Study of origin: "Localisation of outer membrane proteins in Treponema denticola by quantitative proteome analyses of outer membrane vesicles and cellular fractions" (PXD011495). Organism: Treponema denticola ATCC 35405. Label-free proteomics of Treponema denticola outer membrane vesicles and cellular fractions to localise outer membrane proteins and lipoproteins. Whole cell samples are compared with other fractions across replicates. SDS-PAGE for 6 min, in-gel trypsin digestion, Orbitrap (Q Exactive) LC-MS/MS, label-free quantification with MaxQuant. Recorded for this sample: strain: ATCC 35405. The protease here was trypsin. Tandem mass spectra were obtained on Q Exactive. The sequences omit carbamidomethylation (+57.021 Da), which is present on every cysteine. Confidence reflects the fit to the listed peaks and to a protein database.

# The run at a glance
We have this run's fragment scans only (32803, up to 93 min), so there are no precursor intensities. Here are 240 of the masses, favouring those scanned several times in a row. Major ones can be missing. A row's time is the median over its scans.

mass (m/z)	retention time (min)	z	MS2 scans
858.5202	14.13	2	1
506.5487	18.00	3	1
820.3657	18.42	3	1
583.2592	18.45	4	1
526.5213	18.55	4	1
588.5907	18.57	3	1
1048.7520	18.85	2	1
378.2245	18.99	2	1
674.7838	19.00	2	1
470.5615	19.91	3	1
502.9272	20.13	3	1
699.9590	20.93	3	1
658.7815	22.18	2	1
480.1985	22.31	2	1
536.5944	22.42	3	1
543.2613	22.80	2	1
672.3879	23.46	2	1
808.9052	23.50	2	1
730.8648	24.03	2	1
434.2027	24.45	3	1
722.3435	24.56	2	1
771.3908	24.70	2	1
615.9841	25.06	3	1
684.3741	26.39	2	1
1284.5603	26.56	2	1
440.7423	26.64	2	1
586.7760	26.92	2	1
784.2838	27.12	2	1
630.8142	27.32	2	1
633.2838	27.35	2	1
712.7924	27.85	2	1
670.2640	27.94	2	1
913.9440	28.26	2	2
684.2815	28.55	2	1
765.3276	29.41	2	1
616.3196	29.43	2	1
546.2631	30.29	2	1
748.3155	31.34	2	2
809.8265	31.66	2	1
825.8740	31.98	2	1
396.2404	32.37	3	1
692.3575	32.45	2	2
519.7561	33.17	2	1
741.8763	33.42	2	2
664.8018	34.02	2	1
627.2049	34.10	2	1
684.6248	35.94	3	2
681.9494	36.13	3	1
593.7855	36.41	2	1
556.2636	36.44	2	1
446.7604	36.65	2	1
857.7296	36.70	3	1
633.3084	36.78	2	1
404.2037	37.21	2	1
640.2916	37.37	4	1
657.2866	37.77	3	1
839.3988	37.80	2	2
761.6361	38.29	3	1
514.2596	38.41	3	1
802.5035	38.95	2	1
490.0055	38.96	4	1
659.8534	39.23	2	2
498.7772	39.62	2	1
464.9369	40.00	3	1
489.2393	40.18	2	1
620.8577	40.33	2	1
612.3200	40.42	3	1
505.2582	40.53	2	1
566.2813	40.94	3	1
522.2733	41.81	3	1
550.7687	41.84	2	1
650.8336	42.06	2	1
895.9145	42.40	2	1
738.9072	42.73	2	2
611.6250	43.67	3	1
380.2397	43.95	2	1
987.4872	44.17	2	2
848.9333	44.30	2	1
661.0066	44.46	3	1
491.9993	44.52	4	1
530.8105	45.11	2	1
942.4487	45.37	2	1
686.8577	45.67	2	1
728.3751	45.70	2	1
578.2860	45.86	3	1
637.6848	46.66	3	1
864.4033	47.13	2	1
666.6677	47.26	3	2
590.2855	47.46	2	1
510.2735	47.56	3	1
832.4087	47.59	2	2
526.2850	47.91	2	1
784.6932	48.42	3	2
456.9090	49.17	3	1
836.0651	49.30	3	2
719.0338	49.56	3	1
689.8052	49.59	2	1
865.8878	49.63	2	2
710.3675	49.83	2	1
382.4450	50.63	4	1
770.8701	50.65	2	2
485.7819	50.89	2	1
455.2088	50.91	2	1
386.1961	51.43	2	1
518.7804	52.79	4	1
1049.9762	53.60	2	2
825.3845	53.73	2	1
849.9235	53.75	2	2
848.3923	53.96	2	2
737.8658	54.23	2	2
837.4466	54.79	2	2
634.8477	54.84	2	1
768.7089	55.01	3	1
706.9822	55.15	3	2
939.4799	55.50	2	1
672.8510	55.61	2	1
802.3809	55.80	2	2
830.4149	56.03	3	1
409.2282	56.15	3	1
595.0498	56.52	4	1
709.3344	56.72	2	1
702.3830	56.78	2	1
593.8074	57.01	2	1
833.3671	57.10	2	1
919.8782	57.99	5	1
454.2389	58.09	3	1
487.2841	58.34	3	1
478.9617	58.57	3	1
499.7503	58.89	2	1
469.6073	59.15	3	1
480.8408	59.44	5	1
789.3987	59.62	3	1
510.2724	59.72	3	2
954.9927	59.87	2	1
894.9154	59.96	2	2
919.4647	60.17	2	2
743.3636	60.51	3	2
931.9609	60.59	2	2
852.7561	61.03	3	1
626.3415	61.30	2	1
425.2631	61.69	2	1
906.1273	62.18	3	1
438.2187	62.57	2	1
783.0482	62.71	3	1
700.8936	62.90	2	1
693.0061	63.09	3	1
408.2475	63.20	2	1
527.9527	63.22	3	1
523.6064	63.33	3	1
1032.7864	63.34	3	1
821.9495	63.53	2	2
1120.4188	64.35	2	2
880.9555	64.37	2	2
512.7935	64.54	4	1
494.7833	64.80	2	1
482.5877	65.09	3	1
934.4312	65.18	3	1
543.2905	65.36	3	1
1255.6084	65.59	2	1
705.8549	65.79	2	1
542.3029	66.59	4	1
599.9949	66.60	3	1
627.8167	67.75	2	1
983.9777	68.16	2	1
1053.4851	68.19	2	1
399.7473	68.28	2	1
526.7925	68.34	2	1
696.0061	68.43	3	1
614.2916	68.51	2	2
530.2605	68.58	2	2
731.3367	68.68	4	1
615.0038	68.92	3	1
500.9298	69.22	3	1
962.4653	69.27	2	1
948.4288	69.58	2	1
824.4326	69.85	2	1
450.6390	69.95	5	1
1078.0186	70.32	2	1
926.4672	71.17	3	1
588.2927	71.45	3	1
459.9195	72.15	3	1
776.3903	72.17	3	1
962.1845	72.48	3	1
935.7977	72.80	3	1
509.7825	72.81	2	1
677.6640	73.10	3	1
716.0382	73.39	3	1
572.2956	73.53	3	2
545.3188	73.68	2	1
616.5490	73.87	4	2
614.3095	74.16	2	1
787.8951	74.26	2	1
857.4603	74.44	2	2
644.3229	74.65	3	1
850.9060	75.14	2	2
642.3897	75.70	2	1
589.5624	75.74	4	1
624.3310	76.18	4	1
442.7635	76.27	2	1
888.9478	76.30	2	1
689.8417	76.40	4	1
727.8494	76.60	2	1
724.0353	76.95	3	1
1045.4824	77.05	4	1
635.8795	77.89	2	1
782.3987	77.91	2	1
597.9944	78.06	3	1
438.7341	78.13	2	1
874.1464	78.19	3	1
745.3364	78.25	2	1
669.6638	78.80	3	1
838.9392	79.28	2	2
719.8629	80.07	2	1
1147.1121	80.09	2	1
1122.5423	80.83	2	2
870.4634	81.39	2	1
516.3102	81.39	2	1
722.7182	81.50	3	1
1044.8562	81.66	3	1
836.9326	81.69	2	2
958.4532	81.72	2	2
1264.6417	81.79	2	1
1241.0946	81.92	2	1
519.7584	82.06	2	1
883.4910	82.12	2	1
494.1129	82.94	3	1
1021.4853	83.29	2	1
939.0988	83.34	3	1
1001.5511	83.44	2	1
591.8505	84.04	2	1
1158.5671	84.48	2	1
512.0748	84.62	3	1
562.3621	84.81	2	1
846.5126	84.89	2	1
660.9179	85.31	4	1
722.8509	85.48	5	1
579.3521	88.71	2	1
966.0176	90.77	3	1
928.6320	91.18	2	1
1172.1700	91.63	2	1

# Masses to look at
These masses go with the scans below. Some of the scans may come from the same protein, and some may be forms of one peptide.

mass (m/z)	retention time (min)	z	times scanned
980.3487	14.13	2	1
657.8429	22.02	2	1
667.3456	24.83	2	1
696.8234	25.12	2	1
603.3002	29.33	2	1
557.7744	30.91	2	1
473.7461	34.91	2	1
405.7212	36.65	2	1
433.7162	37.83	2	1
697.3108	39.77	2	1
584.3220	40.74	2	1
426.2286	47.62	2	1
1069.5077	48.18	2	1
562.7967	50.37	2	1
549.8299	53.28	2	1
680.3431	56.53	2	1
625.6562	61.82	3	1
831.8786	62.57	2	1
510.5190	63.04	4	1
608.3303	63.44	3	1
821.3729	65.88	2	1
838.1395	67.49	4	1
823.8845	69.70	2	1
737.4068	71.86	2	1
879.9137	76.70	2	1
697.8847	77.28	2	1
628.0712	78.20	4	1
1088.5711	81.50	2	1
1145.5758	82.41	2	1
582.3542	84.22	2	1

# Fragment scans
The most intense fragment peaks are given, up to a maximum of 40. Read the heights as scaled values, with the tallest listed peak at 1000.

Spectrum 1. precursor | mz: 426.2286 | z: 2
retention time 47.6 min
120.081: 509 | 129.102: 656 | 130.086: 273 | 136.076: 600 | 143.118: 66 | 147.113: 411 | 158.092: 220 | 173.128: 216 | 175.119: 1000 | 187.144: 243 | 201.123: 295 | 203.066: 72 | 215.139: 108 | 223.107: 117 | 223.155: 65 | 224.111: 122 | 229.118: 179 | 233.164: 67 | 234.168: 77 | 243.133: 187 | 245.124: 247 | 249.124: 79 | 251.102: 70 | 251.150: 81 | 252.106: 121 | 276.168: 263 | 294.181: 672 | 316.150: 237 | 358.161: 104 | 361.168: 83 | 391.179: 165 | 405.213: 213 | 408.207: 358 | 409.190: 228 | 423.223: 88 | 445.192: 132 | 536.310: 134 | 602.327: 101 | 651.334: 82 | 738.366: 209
Match: LSDLEFK
Confidence in the match: 99%
Protein: DUF2339 domain-containing protein (TDE_1194, Q73NF9)
Matched peaks: immonium F (120.081) | y1-H2O (129.102) | y1-NH3 (130.086) | y1 (147.113) | a2 (173.128) | b2 (201.123) | y2-H2O (276.168) | y2 (294.181) | b3 (316.150) | internal DLE (358.161) | y3-H2O (405.213) | y3 (423.223) | internal SDLE (445.192) | y4 (536.310) | y5 (651.334) | y6 (738.366)

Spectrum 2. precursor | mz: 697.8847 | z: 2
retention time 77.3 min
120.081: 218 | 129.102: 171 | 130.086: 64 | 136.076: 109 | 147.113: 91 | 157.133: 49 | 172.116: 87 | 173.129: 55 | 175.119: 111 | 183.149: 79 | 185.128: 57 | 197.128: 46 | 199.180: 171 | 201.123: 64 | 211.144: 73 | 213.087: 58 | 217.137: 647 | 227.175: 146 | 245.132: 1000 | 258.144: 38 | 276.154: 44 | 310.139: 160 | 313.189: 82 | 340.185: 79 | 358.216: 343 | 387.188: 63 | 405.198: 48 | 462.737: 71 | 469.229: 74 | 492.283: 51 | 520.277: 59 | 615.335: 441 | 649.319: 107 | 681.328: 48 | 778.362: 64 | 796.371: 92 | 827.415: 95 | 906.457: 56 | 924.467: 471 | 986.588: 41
Match: MLLIPPDPLEEK
Confidence in the match: 99%
Protein: Peptide chain release factor 1 (prfA, Q73JU6)
Matched peaks: y1-H2O (129.102) | y1-NH3 (130.086) | y1 (147.113) | internal IP-CO (183.149) | internal LL-CO (199.180) | internal IP (211.144) | internal PD (213.087) | a2 (217.137) | internal LL (227.175) | b2 (245.132) | y2-H2O (258.144) | y2 (276.154) | internal PPD (310.139) | internal PLE (340.185) | b3 (358.216) | y3-H2O (387.188) | y3 (405.198) | y8++ (462.737) | internal PLEE (469.229) | internal PPDPL (520.277) | y5 (615.335) | internal PPDPLE (649.319) | y7 (827.415) | y8-H2O (906.457) | y8 (924.467)

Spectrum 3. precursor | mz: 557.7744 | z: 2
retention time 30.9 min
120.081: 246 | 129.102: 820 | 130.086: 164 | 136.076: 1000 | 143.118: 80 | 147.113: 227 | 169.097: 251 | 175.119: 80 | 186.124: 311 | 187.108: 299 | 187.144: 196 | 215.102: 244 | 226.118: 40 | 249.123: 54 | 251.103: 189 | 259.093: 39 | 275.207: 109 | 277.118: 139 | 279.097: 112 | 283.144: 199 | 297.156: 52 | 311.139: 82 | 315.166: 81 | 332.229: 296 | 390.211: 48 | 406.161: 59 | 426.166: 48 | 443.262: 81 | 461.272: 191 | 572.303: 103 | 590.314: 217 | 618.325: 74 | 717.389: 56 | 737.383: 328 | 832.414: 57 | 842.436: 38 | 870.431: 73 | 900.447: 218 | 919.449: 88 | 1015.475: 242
Match: VDYFEEGKK
Confidence in the match: 99%
Protein: TPR domain protein (TDE_1126, Q73NM6)
Matched peaks: immonium F (120.081) | y1-H2O (129.102) | y1-NH3 (130.086) | immonium Y (136.076) | y1 (147.113) | internal GK (186.124) | a2 (187.108) | b2 (215.102) | internal FE-CO (249.123) | internal DY-CO (251.103) | internal EE (259.093) | y2 (275.207) | internal FE (277.118) | internal DY (279.097) | internal YF-CO (283.144) | internal EGK-H2O (297.156) | internal YF (311.139) | internal EGK (315.166) | y3 (332.229) | internal FEE (406.161) | internal DYF (426.166) | y4-H2O (443.262) | y4 (461.272) | y5-H2O (572.303) | y5 (590.314) | y6 (737.383) | y7 (900.447) | y8 (1015.475)

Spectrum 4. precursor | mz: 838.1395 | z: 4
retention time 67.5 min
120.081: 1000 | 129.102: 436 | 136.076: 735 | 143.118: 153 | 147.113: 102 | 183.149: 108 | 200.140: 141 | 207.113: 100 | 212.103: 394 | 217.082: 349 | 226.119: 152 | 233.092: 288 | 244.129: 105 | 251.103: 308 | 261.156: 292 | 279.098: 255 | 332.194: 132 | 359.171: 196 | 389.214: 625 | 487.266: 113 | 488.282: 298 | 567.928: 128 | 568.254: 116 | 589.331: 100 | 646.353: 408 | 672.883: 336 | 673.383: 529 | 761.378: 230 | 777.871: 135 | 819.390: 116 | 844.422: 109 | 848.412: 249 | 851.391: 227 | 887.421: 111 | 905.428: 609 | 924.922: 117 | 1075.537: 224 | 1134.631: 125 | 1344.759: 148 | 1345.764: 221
Match: none found

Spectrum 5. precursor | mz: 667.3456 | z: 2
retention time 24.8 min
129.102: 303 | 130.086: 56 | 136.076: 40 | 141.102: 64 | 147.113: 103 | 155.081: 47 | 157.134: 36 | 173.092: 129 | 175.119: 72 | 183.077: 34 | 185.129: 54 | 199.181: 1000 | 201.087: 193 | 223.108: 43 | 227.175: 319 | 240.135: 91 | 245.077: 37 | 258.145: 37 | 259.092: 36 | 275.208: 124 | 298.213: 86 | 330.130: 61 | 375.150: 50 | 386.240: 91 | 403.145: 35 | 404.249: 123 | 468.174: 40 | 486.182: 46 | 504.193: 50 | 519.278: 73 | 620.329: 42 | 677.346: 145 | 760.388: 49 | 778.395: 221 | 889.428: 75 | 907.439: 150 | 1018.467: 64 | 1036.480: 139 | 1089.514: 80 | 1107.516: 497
Match: LIAEETGTDEKK
Confidence in the match: 99%
Protein: ATP-dependent Clp protease proteolytic subunit 2 (clpP2, Q73JM9)
Matched peaks: y1-H2O (129.102) | y1-NH3 (130.086) | y1 (147.113) | internal IA-CO (157.134) | internal AE-CO (173.092) | internal AE-H2O (183.077) | internal IA (185.129) | a2 (199.181) | internal AE (201.087) | b2 (227.175) | internal EK-H2O (240.135) | internal DE (245.077) | internal EK (258.145) | internal EE (259.092) | y2 (275.208) | b3 (298.213) | internal AEE (330.130) | internal TGTD (375.150) | y3-H2O (386.240) | internal GTDE (403.145) | y3 (404.249) | y4 (519.278) | y5 (620.329) | y6 (677.346) | y7-H2O (760.388) | y7 (778.395) | y8-H2O (889.428) | y8 (907.439) | y9-H2O (1018.467) | y9 (1036.480) | y10-H2O (1089.514) | y10 (1107.516)

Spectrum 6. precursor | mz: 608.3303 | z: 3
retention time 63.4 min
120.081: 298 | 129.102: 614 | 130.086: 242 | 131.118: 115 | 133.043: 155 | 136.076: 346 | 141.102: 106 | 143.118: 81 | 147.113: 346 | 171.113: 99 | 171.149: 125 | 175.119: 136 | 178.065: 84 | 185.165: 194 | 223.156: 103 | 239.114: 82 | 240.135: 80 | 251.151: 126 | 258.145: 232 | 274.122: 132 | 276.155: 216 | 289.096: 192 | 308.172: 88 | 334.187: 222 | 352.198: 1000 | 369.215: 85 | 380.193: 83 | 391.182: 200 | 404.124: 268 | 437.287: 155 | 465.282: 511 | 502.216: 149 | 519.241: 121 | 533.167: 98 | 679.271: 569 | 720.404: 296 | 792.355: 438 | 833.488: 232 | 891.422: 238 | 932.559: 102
Match: ITHIPTGLVVICQDEK
Confidence in the match: 99%
Protein: Peptide chain release factor 1 (prfA, Q73JU6)
Matched peaks: y1-H2O (129.102) | y1-NH3 (130.086) | immonium C(cam) (133.043) | internal GL-CO (143.118) | y1 (147.113) | internal GL (171.113) | internal HI-CO (223.156) | internal TH (239.114) | internal HI (251.151) | y2-H2O (258.145) | internal IC (274.122) | y2 (276.155) | internal CQ (289.096) | b3-H2O (334.187) | b3 (352.198) | internal IPTG (369.215) | y3 (391.182) | internal CQD (404.124) | a4 (437.287) | b4 (465.282) | y4-NH3 (502.216) | y4 (519.241) | internal CQDE (533.167) | y5 (679.271) | b7 (720.404) | y6 (792.355) | b8 (833.488) | y7 (891.422) | b9 (932.559)

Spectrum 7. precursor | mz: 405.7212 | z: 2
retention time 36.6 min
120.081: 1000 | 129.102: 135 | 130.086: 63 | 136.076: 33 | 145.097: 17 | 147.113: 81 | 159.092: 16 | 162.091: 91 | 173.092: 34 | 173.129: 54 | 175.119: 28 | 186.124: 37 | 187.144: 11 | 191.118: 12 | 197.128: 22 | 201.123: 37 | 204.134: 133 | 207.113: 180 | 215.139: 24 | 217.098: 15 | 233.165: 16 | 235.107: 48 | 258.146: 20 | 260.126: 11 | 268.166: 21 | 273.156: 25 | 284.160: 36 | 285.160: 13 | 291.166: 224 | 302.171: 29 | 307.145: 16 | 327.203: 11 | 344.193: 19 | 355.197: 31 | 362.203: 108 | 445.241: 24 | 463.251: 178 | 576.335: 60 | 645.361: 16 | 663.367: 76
Match: FSITASGK
Confidence in the match: 99%
Protein: Large ribosomal subunit protein bL35 (rpmI, Q73KR2)
Matched peaks: immonium F (120.081) | y1-H2O (129.102) | y1-NH3 (130.086) | y1 (147.113) | y4-NH3++ (173.092) | internal SI-CO (173.129) | y2-H2O (186.124) | internal IT-CO (187.144) | internal IT-H2O (197.128) | internal SI (201.123) | y2 (204.134) | a2 (207.113) | internal IT (215.139) | b2-H2O (217.098) | b2 (235.107) | internal TAS (260.126) | y3-H2O (273.156) | internal SIT-H2O (284.160) | y3 (291.166) | internal SIT (302.171) | y4-H2O (344.193) | y4 (362.203) | y5-H2O (445.241) | y5 (463.251) | y6 (576.335) | y7-H2O (645.361) | y7 (663.367)

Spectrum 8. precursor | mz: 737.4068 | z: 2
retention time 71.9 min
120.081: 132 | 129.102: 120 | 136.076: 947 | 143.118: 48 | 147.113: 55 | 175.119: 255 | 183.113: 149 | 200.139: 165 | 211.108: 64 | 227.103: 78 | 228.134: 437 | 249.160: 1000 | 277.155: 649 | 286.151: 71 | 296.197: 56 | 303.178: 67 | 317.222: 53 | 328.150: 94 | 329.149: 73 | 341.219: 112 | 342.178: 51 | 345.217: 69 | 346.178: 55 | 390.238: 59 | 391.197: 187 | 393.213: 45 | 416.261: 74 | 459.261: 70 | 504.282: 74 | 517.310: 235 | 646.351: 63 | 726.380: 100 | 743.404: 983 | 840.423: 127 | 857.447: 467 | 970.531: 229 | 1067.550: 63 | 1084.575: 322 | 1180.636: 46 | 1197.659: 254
Match: IYLNLNPETLQR
Confidence in the match: 99%
Protein: TPR domain protein (TDE_1126, Q73NM6)
Matched peaks: immonium Y (136.076) | y1 (175.119) | internal LN-CO (200.139) | internal PE (227.103) | internal LN (228.134) | a2 (249.160) | b2 (277.155) | y2-NH3 (286.151) | y2 (303.178) | internal PET (328.150) | internal LNL (341.219) | internal NLN (342.178) | b3 (390.238) | internal YLN (391.197) | y3 (416.261) | b4 (504.282) | y4 (517.310) | y5 (646.351) | y6-NH3 (726.380) | y6 (743.404) | y7-NH3 (840.423) | y7 (857.447) | y8 (970.531) | y9-NH3 (1067.550) | y9 (1084.575) | y10-NH3 (1180.636) | y10 (1197.659)

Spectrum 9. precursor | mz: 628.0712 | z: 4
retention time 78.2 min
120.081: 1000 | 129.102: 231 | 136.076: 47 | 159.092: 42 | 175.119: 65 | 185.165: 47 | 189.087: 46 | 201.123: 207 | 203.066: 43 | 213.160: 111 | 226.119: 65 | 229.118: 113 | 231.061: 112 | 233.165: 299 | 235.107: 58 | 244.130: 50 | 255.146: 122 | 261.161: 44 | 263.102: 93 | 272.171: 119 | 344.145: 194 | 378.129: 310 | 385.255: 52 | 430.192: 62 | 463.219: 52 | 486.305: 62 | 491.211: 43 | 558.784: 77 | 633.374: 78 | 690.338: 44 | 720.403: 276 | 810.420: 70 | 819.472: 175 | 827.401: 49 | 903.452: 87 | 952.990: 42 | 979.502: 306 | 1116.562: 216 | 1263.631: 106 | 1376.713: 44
Match: no peptide assigned

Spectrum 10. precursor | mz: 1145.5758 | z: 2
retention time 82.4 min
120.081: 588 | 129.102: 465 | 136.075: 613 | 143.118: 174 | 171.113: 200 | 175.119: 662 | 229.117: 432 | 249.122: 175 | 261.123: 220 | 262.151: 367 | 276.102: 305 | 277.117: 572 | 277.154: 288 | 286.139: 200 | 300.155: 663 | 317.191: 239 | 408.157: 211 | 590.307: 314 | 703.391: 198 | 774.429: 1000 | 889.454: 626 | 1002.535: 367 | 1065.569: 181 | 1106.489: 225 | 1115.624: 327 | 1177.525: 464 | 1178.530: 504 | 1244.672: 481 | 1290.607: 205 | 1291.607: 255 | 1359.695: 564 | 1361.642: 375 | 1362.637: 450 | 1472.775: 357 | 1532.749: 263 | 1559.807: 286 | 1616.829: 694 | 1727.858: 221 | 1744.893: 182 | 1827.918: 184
Match: LDAVM[Oxidation]QGSLDELIDALCIAAR
Confidence in the match: 99%
Protein: Peptide chain release factor 1 (prfA, Q73JU6)
Matched peaks: internal AV-CO (143.118) | internal AV (171.113) | y1 (175.119) | b2 (229.117) | internal M[Oxidation]Q (276.102) | internal DAV (286.139) | b3 (300.155) | y3 (317.191) | y5 (590.307) | y6 (703.391) | y7 (774.429) | y8 (889.454) | y9 (1002.535) | y10 (1115.624) | y11 (1244.672) | y12 (1359.695) | y13 (1472.775) | y14 (1559.807) | y15 (1616.829) | y16-NH3 (1727.858) | y16 (1744.893) | y17-CH4SO (1827.918)

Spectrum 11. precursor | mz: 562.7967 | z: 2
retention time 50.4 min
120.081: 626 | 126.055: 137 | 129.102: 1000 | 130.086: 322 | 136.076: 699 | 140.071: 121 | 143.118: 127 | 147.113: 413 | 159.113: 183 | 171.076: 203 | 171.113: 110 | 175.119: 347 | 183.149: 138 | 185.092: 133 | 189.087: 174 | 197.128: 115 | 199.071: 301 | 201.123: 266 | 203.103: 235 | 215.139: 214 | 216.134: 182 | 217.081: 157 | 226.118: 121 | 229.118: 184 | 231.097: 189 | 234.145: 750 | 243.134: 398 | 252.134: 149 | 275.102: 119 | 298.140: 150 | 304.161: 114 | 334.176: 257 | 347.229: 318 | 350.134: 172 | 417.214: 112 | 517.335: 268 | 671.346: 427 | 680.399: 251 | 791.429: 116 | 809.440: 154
Match: ESVEYGLISK
Confidence in the match: 99%
Protein: ATP-dependent Clp protease proteolytic subunit 2 (clpP2, Q73JM9)
Matched peaks: y1-H2O (129.102) | y1-NH3 (130.086) | immonium Y (136.076) | internal GL-CO (143.118) | y1 (147.113) | internal GL (171.113) | a2 (189.087) | b2-H2O (199.071) | internal IS (201.123) | y2-H2O (216.134) | b2 (217.081) | internal VE (229.118) | y2 (234.145) | b3-H2O (298.140) | internal YGL (334.176) | y3 (347.229) | internal EYG (350.134) | y5 (517.335) | y6 (680.399) | y7-H2O (791.429) | y7 (809.440)

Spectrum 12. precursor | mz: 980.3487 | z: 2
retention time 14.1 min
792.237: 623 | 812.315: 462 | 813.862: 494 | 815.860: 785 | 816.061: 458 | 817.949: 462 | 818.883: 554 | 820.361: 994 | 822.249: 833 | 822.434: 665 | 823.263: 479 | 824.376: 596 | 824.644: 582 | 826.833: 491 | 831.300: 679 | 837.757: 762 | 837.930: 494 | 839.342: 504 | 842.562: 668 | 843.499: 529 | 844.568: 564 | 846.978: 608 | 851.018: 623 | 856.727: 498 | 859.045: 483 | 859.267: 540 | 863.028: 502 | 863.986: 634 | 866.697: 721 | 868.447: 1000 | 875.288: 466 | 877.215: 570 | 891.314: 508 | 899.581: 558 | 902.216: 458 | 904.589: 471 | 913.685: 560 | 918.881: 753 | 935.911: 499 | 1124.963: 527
Match: no reliable match

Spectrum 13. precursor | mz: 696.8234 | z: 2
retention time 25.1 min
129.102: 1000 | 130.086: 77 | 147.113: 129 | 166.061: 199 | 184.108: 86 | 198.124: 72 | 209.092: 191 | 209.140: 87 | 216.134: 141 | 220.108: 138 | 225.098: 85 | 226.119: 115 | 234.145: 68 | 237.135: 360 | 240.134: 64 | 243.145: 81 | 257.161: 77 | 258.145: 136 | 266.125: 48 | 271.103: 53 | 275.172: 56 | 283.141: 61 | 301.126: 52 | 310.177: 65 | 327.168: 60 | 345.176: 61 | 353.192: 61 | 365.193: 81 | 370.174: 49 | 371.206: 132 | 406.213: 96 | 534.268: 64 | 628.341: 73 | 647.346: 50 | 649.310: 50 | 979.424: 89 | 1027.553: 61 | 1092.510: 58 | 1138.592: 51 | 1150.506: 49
Match: NKTNDDDALMQK
Confidence in the match: 90%
Protein: ATP-dependent Clp protease proteolytic subunit 2 (clpP2, Q73JM9)
Matched peaks: y1-H2O (129.102) | y1-NH3 (130.086) | y1 (147.113) | b2-NH3 (226.119) | b2 (243.145) | y2-H2O (257.161) | y2-NH3 (258.145) | y2 (275.172) | b3-NH3 (327.168) | y3 (406.213) | y10 (1150.506)

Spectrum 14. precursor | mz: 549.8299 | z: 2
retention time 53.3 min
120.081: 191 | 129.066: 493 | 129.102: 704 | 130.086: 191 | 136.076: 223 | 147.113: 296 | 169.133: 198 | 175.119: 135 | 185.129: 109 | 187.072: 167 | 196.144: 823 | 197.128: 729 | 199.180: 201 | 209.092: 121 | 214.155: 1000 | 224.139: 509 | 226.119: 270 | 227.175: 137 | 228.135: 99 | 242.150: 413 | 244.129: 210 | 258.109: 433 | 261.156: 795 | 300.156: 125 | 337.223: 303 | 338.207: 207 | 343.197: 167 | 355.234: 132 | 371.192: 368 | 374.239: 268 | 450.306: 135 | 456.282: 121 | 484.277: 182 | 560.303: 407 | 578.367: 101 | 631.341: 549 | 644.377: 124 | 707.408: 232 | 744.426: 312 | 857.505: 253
Match: QIILAGEINK
Confidence in the match: 99%
Protein: ATP-dependent Clp protease proteolytic subunit 2 (clpP2, Q73JM9)
Matched peaks: internal AG (129.066) | y1-H2O (129.102) | y1-NH3 (130.086) | y1 (147.113) | internal LA (185.129) | internal GE (187.072) | internal II-CO (199.180) | a2 (214.155) | b2-H2O (224.139) | internal II (227.175) | internal IN (228.135) | b2 (242.150) | y2-NH3 (244.129) | internal AGE (258.109) | y2 (261.156) | internal GEI (300.156) | b3-H2O (337.223) | b3-NH3 (338.207) | b3 (355.234) | internal LAGE (371.192) | y3 (374.239) | b4-H2O (450.306) | y5 (560.303) | b6-H2O (578.367) | y6 (631.341) | b7-H2O (707.408) | y7 (744.426) | y8 (857.505)

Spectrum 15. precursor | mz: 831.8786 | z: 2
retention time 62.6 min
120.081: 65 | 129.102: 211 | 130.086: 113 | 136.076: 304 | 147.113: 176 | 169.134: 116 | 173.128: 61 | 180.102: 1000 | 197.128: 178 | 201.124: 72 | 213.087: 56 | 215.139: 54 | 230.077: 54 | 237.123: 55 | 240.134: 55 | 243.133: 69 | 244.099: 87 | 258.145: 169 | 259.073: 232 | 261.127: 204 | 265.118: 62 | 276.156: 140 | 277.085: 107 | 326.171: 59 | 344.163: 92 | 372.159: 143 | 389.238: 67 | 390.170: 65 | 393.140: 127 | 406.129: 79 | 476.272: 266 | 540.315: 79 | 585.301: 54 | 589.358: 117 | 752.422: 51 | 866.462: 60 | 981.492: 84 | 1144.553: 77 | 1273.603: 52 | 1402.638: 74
Match: LM[Oxidation]EEYDNYLSIEK
Confidence in the match: 99%
Protein: Peptide chain release factor 1 (prfA, Q73JU6)
Matched peaks: y1-H2O (129.102) | y1-NH3 (130.086) | immonium Y (136.076) | y1 (147.113) | internal LS-CO (173.128) | b2-CH4SO (197.128) | internal LS (201.124) | internal IE-CO (215.139) | internal DN (230.077) | internal IE (243.133) | y2-H2O (258.145) | internal M[Oxidation]E-H2O (259.073) | b2 (261.127) | y2 (276.156) | internal M[Oxidation]E (277.085) | b3-CH4SO (326.171) | b3-H2O (372.159) | y3 (389.238) | b3 (390.170) | internal YDN (393.140) | internal M[Oxidation]EE (406.129) | y4 (476.272) | y5 (589.358) | y6 (752.422) | y7 (866.462) | y8 (981.492) | y9 (1144.553) | y10 (1273.603) | y11 (1402.638)

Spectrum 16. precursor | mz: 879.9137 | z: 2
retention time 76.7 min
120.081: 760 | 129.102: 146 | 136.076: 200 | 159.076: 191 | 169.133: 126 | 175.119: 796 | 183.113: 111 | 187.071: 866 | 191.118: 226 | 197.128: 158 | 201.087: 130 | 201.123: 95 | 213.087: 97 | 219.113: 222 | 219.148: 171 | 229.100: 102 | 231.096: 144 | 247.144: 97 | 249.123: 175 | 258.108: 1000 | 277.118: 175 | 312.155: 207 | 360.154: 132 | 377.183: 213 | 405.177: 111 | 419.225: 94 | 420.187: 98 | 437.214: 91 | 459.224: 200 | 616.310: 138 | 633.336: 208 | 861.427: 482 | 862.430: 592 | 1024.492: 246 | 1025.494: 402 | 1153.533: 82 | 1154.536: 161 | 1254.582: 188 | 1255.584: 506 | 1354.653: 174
Match: no peptide assigned

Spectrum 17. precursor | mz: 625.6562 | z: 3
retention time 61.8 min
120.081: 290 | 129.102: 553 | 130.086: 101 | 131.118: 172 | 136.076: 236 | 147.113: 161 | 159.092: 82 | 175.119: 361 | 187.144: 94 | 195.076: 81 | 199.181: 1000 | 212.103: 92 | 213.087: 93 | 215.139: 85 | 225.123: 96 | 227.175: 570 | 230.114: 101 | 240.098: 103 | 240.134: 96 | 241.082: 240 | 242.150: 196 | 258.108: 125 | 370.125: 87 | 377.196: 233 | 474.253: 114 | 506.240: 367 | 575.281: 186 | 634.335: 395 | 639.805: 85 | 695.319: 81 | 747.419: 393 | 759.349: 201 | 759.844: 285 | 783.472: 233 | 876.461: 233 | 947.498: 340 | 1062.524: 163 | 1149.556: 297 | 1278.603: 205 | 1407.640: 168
Match: LLIQEESDAELKEMAR
Confidence in the match: 99%
Protein: Peptide chain release factor 1 (prfA, Q73JU6)
Matched peaks: y1 (175.119) | a2 (199.181) | b2 (227.175) | internal QE-CO (230.114) | internal QE-H2O (240.098) | internal IQ (242.150) | internal QE (258.108) | y3 (377.196) | y8++ (474.253) | y4 (506.240) | y10++ (575.281) | y5 (634.335) | y11++ (639.805) | y12-H2O++ (695.319) | y6 (747.419) | y13-H2O++ (759.349) | y13-NH3++ (759.844) | y7 (876.461) | y8 (947.498) | y9 (1062.524) | y10 (1149.556) | y11 (1278.603) | y12 (1407.640)

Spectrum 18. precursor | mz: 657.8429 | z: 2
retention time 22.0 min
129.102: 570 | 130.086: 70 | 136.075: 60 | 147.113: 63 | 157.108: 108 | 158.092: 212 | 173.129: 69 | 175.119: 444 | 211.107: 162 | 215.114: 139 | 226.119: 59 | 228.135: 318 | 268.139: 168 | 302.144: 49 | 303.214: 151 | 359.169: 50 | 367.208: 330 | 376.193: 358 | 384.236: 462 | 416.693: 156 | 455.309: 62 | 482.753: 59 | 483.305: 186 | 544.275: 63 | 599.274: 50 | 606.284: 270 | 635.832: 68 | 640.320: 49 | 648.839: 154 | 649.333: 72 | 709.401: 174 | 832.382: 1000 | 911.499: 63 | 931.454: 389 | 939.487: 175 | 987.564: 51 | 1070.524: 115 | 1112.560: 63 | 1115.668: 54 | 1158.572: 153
Match: VQRVPETEGSGR
Confidence in the match: 99%
Protein: Peptide chain release factor 1 (prfA, Q73JU6)
Matched peaks: y1-H2O (157.108) | y1-NH3 (158.092) | y1 (175.119) | b2-NH3 (211.107) | y2-NH3 (215.114) | b2 (228.135) | y3-NH3 (302.144) | y4-NH3 (359.169) | b3-NH3 (367.208) | y4 (376.193) | b3 (384.236) | y8++ (416.693) | a4 (455.309) | b4 (483.305) | y10++ (544.275) | y6 (606.284) | parent-H2O++ (648.839) | parent-NH3++ (649.333) | b6 (709.401) | y8 (832.382) | a8 (911.499) | y9 (931.454) | b8 (939.487) | y10-NH3 (1070.524)

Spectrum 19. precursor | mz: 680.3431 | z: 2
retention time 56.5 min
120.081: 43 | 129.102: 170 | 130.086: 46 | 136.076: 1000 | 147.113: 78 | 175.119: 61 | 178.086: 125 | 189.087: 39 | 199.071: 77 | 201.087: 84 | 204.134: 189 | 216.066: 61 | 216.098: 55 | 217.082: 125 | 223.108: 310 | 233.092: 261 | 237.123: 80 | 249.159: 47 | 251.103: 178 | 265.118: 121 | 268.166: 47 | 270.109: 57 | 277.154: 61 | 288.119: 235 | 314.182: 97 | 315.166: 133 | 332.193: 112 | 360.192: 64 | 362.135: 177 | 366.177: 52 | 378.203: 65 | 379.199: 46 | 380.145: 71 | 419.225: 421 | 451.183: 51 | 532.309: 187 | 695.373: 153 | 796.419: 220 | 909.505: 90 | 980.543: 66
Match: YSEALTYLSQGK
Confidence in the match: 99%
Protein: TPR domain protein (TDE_1126, Q73NM6)
Matched peaks: y1-H2O (129.102) | y1-NH3 (130.086) | immonium Y (136.076) | y1 (147.113) | internal SE-CO (189.087) | internal SE-H2O (199.071) | internal EA (201.087) | y2 (204.134) | internal SQ (216.098) | internal SE (217.082) | a2 (223.108) | b2-H2O (233.092) | internal TY-CO (237.123) | internal YL-CO (249.159) | b2 (251.103) | internal TY (265.118) | internal SEA-H2O (270.109) | internal YL (277.154) | internal SEA (288.119) | y3-H2O (314.182) | y3-NH3 (315.166) | y3 (332.193) | internal LTY-H2O (360.192) | b3-H2O (362.135) | internal LTY (378.203) | b3 (380.145) | y4 (419.225) | b4 (451.183) | y5 (532.309) | y6 (695.373) | y7 (796.419) | y8 (909.505) | y9 (980.543)

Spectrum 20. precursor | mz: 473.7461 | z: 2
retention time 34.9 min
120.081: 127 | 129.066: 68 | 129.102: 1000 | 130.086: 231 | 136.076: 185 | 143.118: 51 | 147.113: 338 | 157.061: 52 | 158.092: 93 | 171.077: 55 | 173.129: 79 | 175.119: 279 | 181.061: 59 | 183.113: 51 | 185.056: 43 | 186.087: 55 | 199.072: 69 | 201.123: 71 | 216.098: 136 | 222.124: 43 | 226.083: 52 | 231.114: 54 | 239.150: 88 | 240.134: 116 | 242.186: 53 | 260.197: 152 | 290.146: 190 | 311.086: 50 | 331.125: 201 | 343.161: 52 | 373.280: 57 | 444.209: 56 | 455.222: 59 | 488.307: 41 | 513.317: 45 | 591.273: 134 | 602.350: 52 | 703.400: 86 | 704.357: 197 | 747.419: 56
Match: NETNDLLK
Confidence in the match: 99%
Protein: M23/M37 peptidase domain protein (TDE_0110, Q73RH8)
Matched peaks: y1-H2O (129.102) | y1-NH3 (130.086) | y1 (147.113) | a2 (216.098) | b2-H2O (226.083) | y2-H2O (242.186) | y2 (260.197) | internal TND (331.125) | internal NDL (343.161) | y3 (373.280) | internal TNDL (444.209) | y4 (488.307) | y5 (602.350) | y6 (703.400)

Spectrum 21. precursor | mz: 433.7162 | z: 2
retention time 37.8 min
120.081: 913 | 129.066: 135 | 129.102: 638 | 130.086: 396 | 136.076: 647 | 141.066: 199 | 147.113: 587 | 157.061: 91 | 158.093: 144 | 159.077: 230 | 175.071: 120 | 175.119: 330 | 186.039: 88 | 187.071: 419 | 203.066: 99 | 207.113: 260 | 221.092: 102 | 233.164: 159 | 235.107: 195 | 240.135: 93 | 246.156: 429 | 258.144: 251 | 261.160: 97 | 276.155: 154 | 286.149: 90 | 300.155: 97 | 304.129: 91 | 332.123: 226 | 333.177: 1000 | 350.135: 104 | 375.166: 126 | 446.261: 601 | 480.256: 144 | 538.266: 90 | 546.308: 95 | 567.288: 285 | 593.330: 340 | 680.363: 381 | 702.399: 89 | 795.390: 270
Match: no reliable match

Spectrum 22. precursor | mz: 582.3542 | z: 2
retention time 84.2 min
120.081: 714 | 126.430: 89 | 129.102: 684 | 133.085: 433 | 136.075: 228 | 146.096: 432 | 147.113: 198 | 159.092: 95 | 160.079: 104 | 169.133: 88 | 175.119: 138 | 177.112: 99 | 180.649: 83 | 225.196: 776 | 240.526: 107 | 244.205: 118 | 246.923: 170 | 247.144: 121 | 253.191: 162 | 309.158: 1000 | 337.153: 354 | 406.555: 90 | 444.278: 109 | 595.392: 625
Match: unknown

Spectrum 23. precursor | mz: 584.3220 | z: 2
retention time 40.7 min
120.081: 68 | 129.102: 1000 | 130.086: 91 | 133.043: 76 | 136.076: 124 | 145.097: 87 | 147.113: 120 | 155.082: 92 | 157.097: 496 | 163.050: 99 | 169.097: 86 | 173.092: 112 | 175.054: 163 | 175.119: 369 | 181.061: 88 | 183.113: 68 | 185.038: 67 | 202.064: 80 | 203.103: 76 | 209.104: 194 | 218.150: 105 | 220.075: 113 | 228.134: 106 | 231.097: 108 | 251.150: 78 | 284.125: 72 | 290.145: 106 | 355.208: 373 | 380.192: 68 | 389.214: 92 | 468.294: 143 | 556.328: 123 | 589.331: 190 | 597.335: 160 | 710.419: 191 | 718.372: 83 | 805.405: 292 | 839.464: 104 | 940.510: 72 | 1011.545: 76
Match: GVATEIEIHAK
Confidence in the match: 99%
Protein: ATP-dependent Clp protease proteolytic subunit 2 (clpP2, Q73JM9)
Matched peaks: a2 (129.102) | y1-NH3 (130.086) | internal AT-CO (145.097) | y1 (147.113) | internal AT-H2O (155.082) | b2 (157.097) | internal AT (173.092) | internal TE-CO (203.103) | internal HA (209.104) | y2 (218.150) | b3 (228.134) | internal TE (231.097) | internal IH (251.150) | y3 (355.208) | internal EIH (380.192) | y4 (468.294) | y5 (597.335) | y6 (710.419) | y7 (839.464) | y8 (940.510) | y9 (1011.545)

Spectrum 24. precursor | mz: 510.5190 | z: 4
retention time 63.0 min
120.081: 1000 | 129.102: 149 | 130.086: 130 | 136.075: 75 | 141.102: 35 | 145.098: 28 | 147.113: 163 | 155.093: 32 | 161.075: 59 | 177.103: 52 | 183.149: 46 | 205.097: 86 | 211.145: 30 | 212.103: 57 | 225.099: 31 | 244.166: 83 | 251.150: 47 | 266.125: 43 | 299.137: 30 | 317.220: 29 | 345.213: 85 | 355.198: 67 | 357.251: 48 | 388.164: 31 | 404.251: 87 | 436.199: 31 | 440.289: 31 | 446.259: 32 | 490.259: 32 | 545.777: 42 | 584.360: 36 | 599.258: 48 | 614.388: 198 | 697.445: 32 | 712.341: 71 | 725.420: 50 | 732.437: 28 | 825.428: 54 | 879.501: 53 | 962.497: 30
Match: FGMPNSHYLIHQPLSGIK
Confidence in the match: 90%
Protein: ATP-dependent Clp protease proteolytic subunit 2 (clpP2, Q73JM9)
Matched peaks: immonium F (120.081) | y1-H2O (129.102) | y1-NH3 (130.086) | immonium Y (136.075) | y1 (147.113) | a2 (177.103) | internal PL-CO (183.149) | b2 (205.097) | internal PL (211.145) | internal PN (212.103) | internal SH (225.099) | internal IH (251.150) | internal HQ (266.125) | internal PNS (299.137) | y3 (317.220) | internal PLSG (355.198) | internal SHY (388.164) | y4 (404.251) | internal PNSHY (599.258) | y6 (614.388) | internal PNSHYL (712.341) | y7-NH3 (725.420) | y8 (879.501)

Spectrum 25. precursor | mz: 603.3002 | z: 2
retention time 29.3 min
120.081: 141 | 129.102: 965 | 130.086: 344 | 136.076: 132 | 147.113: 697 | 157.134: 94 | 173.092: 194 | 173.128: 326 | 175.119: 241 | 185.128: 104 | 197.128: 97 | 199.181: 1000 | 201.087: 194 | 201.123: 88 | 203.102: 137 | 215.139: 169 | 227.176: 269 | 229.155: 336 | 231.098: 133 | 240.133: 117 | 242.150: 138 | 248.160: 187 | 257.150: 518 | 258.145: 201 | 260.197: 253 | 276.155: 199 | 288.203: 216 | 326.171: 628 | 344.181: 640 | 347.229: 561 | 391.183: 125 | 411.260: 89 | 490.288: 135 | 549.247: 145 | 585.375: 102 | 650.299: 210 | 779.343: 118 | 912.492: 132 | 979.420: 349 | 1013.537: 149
Against scan 5, the neutral mass is about 128.09 Da lighter. The peaks in common include scan 5's b2 and y1. Shifted by that mass: scan 5's y3 to 276.155 (y2 here), y4 to 391.183 (y3 here), y6 to 549.247 (y5 here), y7 to 650.299 (y6 here), y8 to 779.343 (y7 here).
Match: LIAEETGTDEK
Confidence in the match: 99%
Protein: ATP-dependent Clp protease proteolytic subunit 2 (clpP2, Q73JM9)
Matched peaks: y1-H2O (129.102) | y1-NH3 (130.086) | y1 (147.113) | a2 (199.181) | b2 (227.176) | y2-H2O (258.145) | y2 (276.155) | y3 (391.183) | y5 (549.247) | y6 (650.299) | y7 (779.343) | y9 (979.420)

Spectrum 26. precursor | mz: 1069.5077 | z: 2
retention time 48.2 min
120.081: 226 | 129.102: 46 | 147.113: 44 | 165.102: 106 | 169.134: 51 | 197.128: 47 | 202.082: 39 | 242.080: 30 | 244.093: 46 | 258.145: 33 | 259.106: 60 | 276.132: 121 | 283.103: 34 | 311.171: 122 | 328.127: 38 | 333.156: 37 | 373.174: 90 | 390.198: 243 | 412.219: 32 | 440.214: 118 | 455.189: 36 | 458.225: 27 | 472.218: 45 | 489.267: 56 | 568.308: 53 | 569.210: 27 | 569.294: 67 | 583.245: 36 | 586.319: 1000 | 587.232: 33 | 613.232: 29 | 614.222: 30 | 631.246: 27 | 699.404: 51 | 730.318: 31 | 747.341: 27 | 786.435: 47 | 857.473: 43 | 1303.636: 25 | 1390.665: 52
Match: FQGNSNVSSETEASIPVNEK picked at isotope +1
Confidence in the match: 99%
Protein: DUF2339 domain-containing protein (TDE_1194, Q73NF9)
Matched peaks: immonium F (120.081) | y1-H2O (129.102) | y1 (147.113) | internal PV-CO (169.134) | internal PV (197.128) | internal NS (202.082) | internal NE (244.093) | y2-H2O (258.145) | b2-NH3 (259.106) | b2 (276.132) | internal PVN (311.171) | b3 (333.156) | y3-NH3 (373.174) | y3 (390.198) | internal PVNE (440.214) | y4 (489.267) | y5-H2O (568.308) | y5-NH3 (569.294) | y5 (586.319) | b6-NH3 (631.246) | y6 (699.404) | b7-NH3 (730.318) | b7 (747.341) | y7 (786.435) | y8 (857.473) | y12 (1303.636) | y13 (1390.665)

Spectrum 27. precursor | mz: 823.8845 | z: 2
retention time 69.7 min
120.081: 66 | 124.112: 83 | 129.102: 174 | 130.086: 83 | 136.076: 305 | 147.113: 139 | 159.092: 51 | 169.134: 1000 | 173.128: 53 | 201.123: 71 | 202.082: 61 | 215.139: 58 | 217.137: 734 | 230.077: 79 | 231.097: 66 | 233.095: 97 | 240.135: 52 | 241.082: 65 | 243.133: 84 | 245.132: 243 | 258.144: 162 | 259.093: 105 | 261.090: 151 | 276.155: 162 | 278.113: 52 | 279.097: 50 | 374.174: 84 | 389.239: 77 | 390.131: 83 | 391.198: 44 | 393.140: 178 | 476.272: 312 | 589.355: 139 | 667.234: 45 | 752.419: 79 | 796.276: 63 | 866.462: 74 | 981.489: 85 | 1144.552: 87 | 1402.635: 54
Against scan 15, this peptide measures about 15.99 Da lighter. The peaks in common include scan 15's y3, y4, y5, y6, y7, y8, y9 and y11. Moved by the same mass: scan 15's b2 to 245.132, b3 to 374.174.
Match: LMEEYDNYLSIEK
Confidence in the match: 99%
Protein: Peptide chain release factor 1 (prfA, Q73JU6)
Matched peaks: y1-H2O (129.102) | y1-NH3 (130.086) | immonium Y (136.076) | y1 (147.113) | internal LS-CO (173.128) | internal LS (201.123) | internal DN-CO (202.082) | internal IE-CO (215.139) | a2 (217.137) | internal DN (230.077) | internal EE-CO (231.097) | internal ME-CO (233.095) | internal EE-H2O (241.082) | internal IE (243.133) | b2 (245.132) | y2-H2O (258.144) | internal EE (259.093) | internal ME (261.090) | y2 (276.155) | internal NY (278.113) | internal YD (279.097) | b3 (374.174) | y3 (389.239) | internal MEE (390.131) | internal NYL (391.198) | internal YDN (393.140) | y4 (476.272) | y5 (589.355) | y6 (752.419) | y7 (866.462) | y8 (981.489) | y9 (1144.552) | y11 (1402.635)

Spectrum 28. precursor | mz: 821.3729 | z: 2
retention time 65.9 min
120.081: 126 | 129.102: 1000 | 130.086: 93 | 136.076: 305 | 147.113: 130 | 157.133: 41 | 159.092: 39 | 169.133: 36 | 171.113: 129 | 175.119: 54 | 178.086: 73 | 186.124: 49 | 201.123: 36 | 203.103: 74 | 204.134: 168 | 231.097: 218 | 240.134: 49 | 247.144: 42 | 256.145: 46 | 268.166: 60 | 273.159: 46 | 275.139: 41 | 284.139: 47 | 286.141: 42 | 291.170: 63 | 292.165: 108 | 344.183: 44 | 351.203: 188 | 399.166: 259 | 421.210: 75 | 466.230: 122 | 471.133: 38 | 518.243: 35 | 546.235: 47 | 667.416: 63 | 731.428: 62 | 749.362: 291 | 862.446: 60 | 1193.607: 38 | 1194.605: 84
Match: YKEEDDLPWDFGK
Confidence in the match: 99%
Protein: Methyltransferase type 11 domain-containing protein (TDE_0493, Q73QF0)
Matched peaks: immonium F (120.081) | y1-H2O (129.102) | y1-NH3 (130.086) | immonium Y (136.076) | y1 (147.113) | immonium W (159.092) | y2-H2O (186.124) | y2 (204.134) | b2-NH3 (275.139) | b2 (292.165) | y3 (351.203) | internal PWD (399.166) | b3 (421.210) | y4 (466.230) | internal PWDF (546.235) | y6 (749.362) | y7 (862.446)

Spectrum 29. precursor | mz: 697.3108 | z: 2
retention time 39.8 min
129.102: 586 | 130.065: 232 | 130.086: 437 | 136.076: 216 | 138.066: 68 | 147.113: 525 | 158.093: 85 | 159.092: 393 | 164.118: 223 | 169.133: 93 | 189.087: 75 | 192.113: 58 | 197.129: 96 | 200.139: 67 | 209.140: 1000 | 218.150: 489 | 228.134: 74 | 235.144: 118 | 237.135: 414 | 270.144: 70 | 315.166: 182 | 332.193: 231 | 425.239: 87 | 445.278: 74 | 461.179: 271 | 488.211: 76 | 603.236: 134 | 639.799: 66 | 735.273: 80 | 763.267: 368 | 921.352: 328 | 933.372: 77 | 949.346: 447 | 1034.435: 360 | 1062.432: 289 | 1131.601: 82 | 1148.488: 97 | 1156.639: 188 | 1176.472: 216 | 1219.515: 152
Match: DTDRDCWLNAK
Confidence in the match: 99%
Protein: ATP-dependent Clp protease proteolytic subunit 2 (clpP2, Q73JM9)
Matched peaks: y1-H2O (129.102) | y1-NH3 (130.086) | y1 (147.113) | immonium W (159.092) | a2 (189.087) | y2-H2O (200.139) | y2 (218.150) | internal LN (228.134) | y3-NH3 (315.166) | y3 (332.193) | y4 (445.278) | b4 (488.211) | b5 (603.236) | y10++ (639.799) | a6 (735.273) | b6 (763.267) | a7 (921.352) | b7 (949.346) | a8 (1034.435) | b8 (1062.432) | b9 (1176.472)

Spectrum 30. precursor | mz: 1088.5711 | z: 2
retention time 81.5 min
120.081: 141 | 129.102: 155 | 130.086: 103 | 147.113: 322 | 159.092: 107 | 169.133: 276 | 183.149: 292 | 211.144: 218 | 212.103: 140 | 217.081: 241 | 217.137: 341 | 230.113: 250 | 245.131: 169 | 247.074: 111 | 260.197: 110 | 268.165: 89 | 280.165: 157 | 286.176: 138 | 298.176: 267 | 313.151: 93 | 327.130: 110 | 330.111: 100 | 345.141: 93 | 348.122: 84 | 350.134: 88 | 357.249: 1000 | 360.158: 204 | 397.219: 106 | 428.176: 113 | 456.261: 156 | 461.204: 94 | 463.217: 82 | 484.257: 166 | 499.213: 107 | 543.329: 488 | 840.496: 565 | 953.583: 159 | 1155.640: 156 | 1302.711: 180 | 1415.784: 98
Match: LMDTQTALFSDIPSLWPIK
Confidence in the match: 99%
Protein: M23/M37 peptidase domain protein (TDE_0110, Q73RH8)
Matched peaks: immonium F (120.081) | y1-H2O (129.102) | y1-NH3 (130.086) | y1 (147.113) | immonium W (159.092) | internal IP-CO (183.149) | internal IP (211.144) | internal TQ-H2O (212.103) | internal DT (217.081) | a2 (217.137) | internal TQ (230.113) | b2 (245.131) | internal MD (247.074) | y2 (260.197) | internal TAL-H2O (268.165) | internal IPS-H2O (280.165) | internal TAL (286.176) | internal IPS (298.176) | internal DTQ-H2O (327.130) | internal MDT-H2O (330.111) | internal DTQ (345.141) | internal MDT (348.122) | internal FSD (350.134) | y3 (357.249) | b3 (360.158) | b4 (461.204) | internal LFSD (463.217) | internal PSLW (484.257) | y4 (543.329) | y7 (840.496) | y8 (953.583) | y10 (1155.640) | y11 (1302.711) | y12 (1415.784)

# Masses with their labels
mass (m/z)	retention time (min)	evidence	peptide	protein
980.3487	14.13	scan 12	unlabelled	-
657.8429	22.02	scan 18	VQRVPETEGSGR	prfA
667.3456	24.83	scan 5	LIAEETGTDEKK	clpP2
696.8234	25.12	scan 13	NKTNDDDALMQK	clpP2
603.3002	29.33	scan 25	LIAEETGTDEK	clpP2
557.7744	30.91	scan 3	VDYFEEGKK	TPR domain protein (Q73NM6)
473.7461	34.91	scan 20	NETNDLLK	M23/M37 peptidase domain protein (Q73RH8)
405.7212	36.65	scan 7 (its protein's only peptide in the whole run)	FSITASGK	rpmI (rests on one peptide)
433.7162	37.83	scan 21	unlabelled	-
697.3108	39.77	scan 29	DTDRDCWLNAK	clpP2
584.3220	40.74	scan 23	GVATEIEIHAK	clpP2
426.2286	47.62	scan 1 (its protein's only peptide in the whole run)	LSDLEFK	DUF2339 domain-containing protein (Q73NF9) (rests on one peptide)
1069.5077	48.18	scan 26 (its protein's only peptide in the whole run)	FQGNSNVSSETEASIPVNEK picked at isotope +1	DUF2339 domain-containing protein (Q73NF9) (rests on one peptide)
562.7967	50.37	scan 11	ESVEYGLISK	clpP2
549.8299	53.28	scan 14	QIILAGEINK	clpP2
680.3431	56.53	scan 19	YSEALTYLSQGK	TPR domain protein (Q73NM6)
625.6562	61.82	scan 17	LLIQEESDAELKEMAR	prfA
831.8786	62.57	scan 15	LM[Oxidation]EEYDNYLSIEK	prfA
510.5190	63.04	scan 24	FGMPNSHYLIHQPLSGIK	clpP2
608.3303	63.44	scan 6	ITHIPTGLVVICQDEK	prfA
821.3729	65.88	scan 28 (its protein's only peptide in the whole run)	YKEEDDLPWDFGK	Methyltransferase type 11 domain-containing protein (Q73QF0) (rests on one peptide)
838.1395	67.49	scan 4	unlabelled	-
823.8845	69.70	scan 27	LMEEYDNYLSIEK	prfA
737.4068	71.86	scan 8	IYLNLNPETLQR	TPR domain protein (Q73NM6)
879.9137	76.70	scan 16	unlabelled	-
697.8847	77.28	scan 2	MLLIPPDPLEEK	prfA
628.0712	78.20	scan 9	unlabelled	-
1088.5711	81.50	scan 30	LMDTQTALFSDIPSLWPIK	M23/M37 peptidase domain protein (Q73RH8)
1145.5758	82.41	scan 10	LDAVM[Oxidation]QGSLDELIDALCIAAR	prfA
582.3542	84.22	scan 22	unlabelled	-

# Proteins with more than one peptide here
- Scans 1 and 26: 2 peptides of DUF2339 domain-containing protein (TDE_1194, Q73NF9). These scans cover residues 40-66 of its 856 residues.
- Scans 2, 6, 10, 15, 17, 18 and 27: 6 peptides of Peptide chain release factor 1 (prfA, Q73JU6). These scans cover residues 44-56, 63-78, 97-108, 183-194, 244-259 and 327-347 of its 361 residues.
- Scans 3, 8 and 19: 3 peptides of TPR domain protein (TDE_1126, Q73NM6). These scans cover residues 29-37, 78-89 and 156-167 of its 246 residues.
- Scans 5, 11, 13, 14, 23, 24, 25 and 29: 8 peptides of ATP-dependent Clp protease proteolytic subunit 2 (clpP2, Q73JM9). These scans cover residues 13-24, 30-39, 114-142, 154-165 and 169-189 of its 200 residues.
- Scans 20 and 30: 2 peptides of M23/M37 peptidase domain protein (TDE_0110, Q73RH8). These scans cover residues 113-120 and 194-212 of its 343 residues.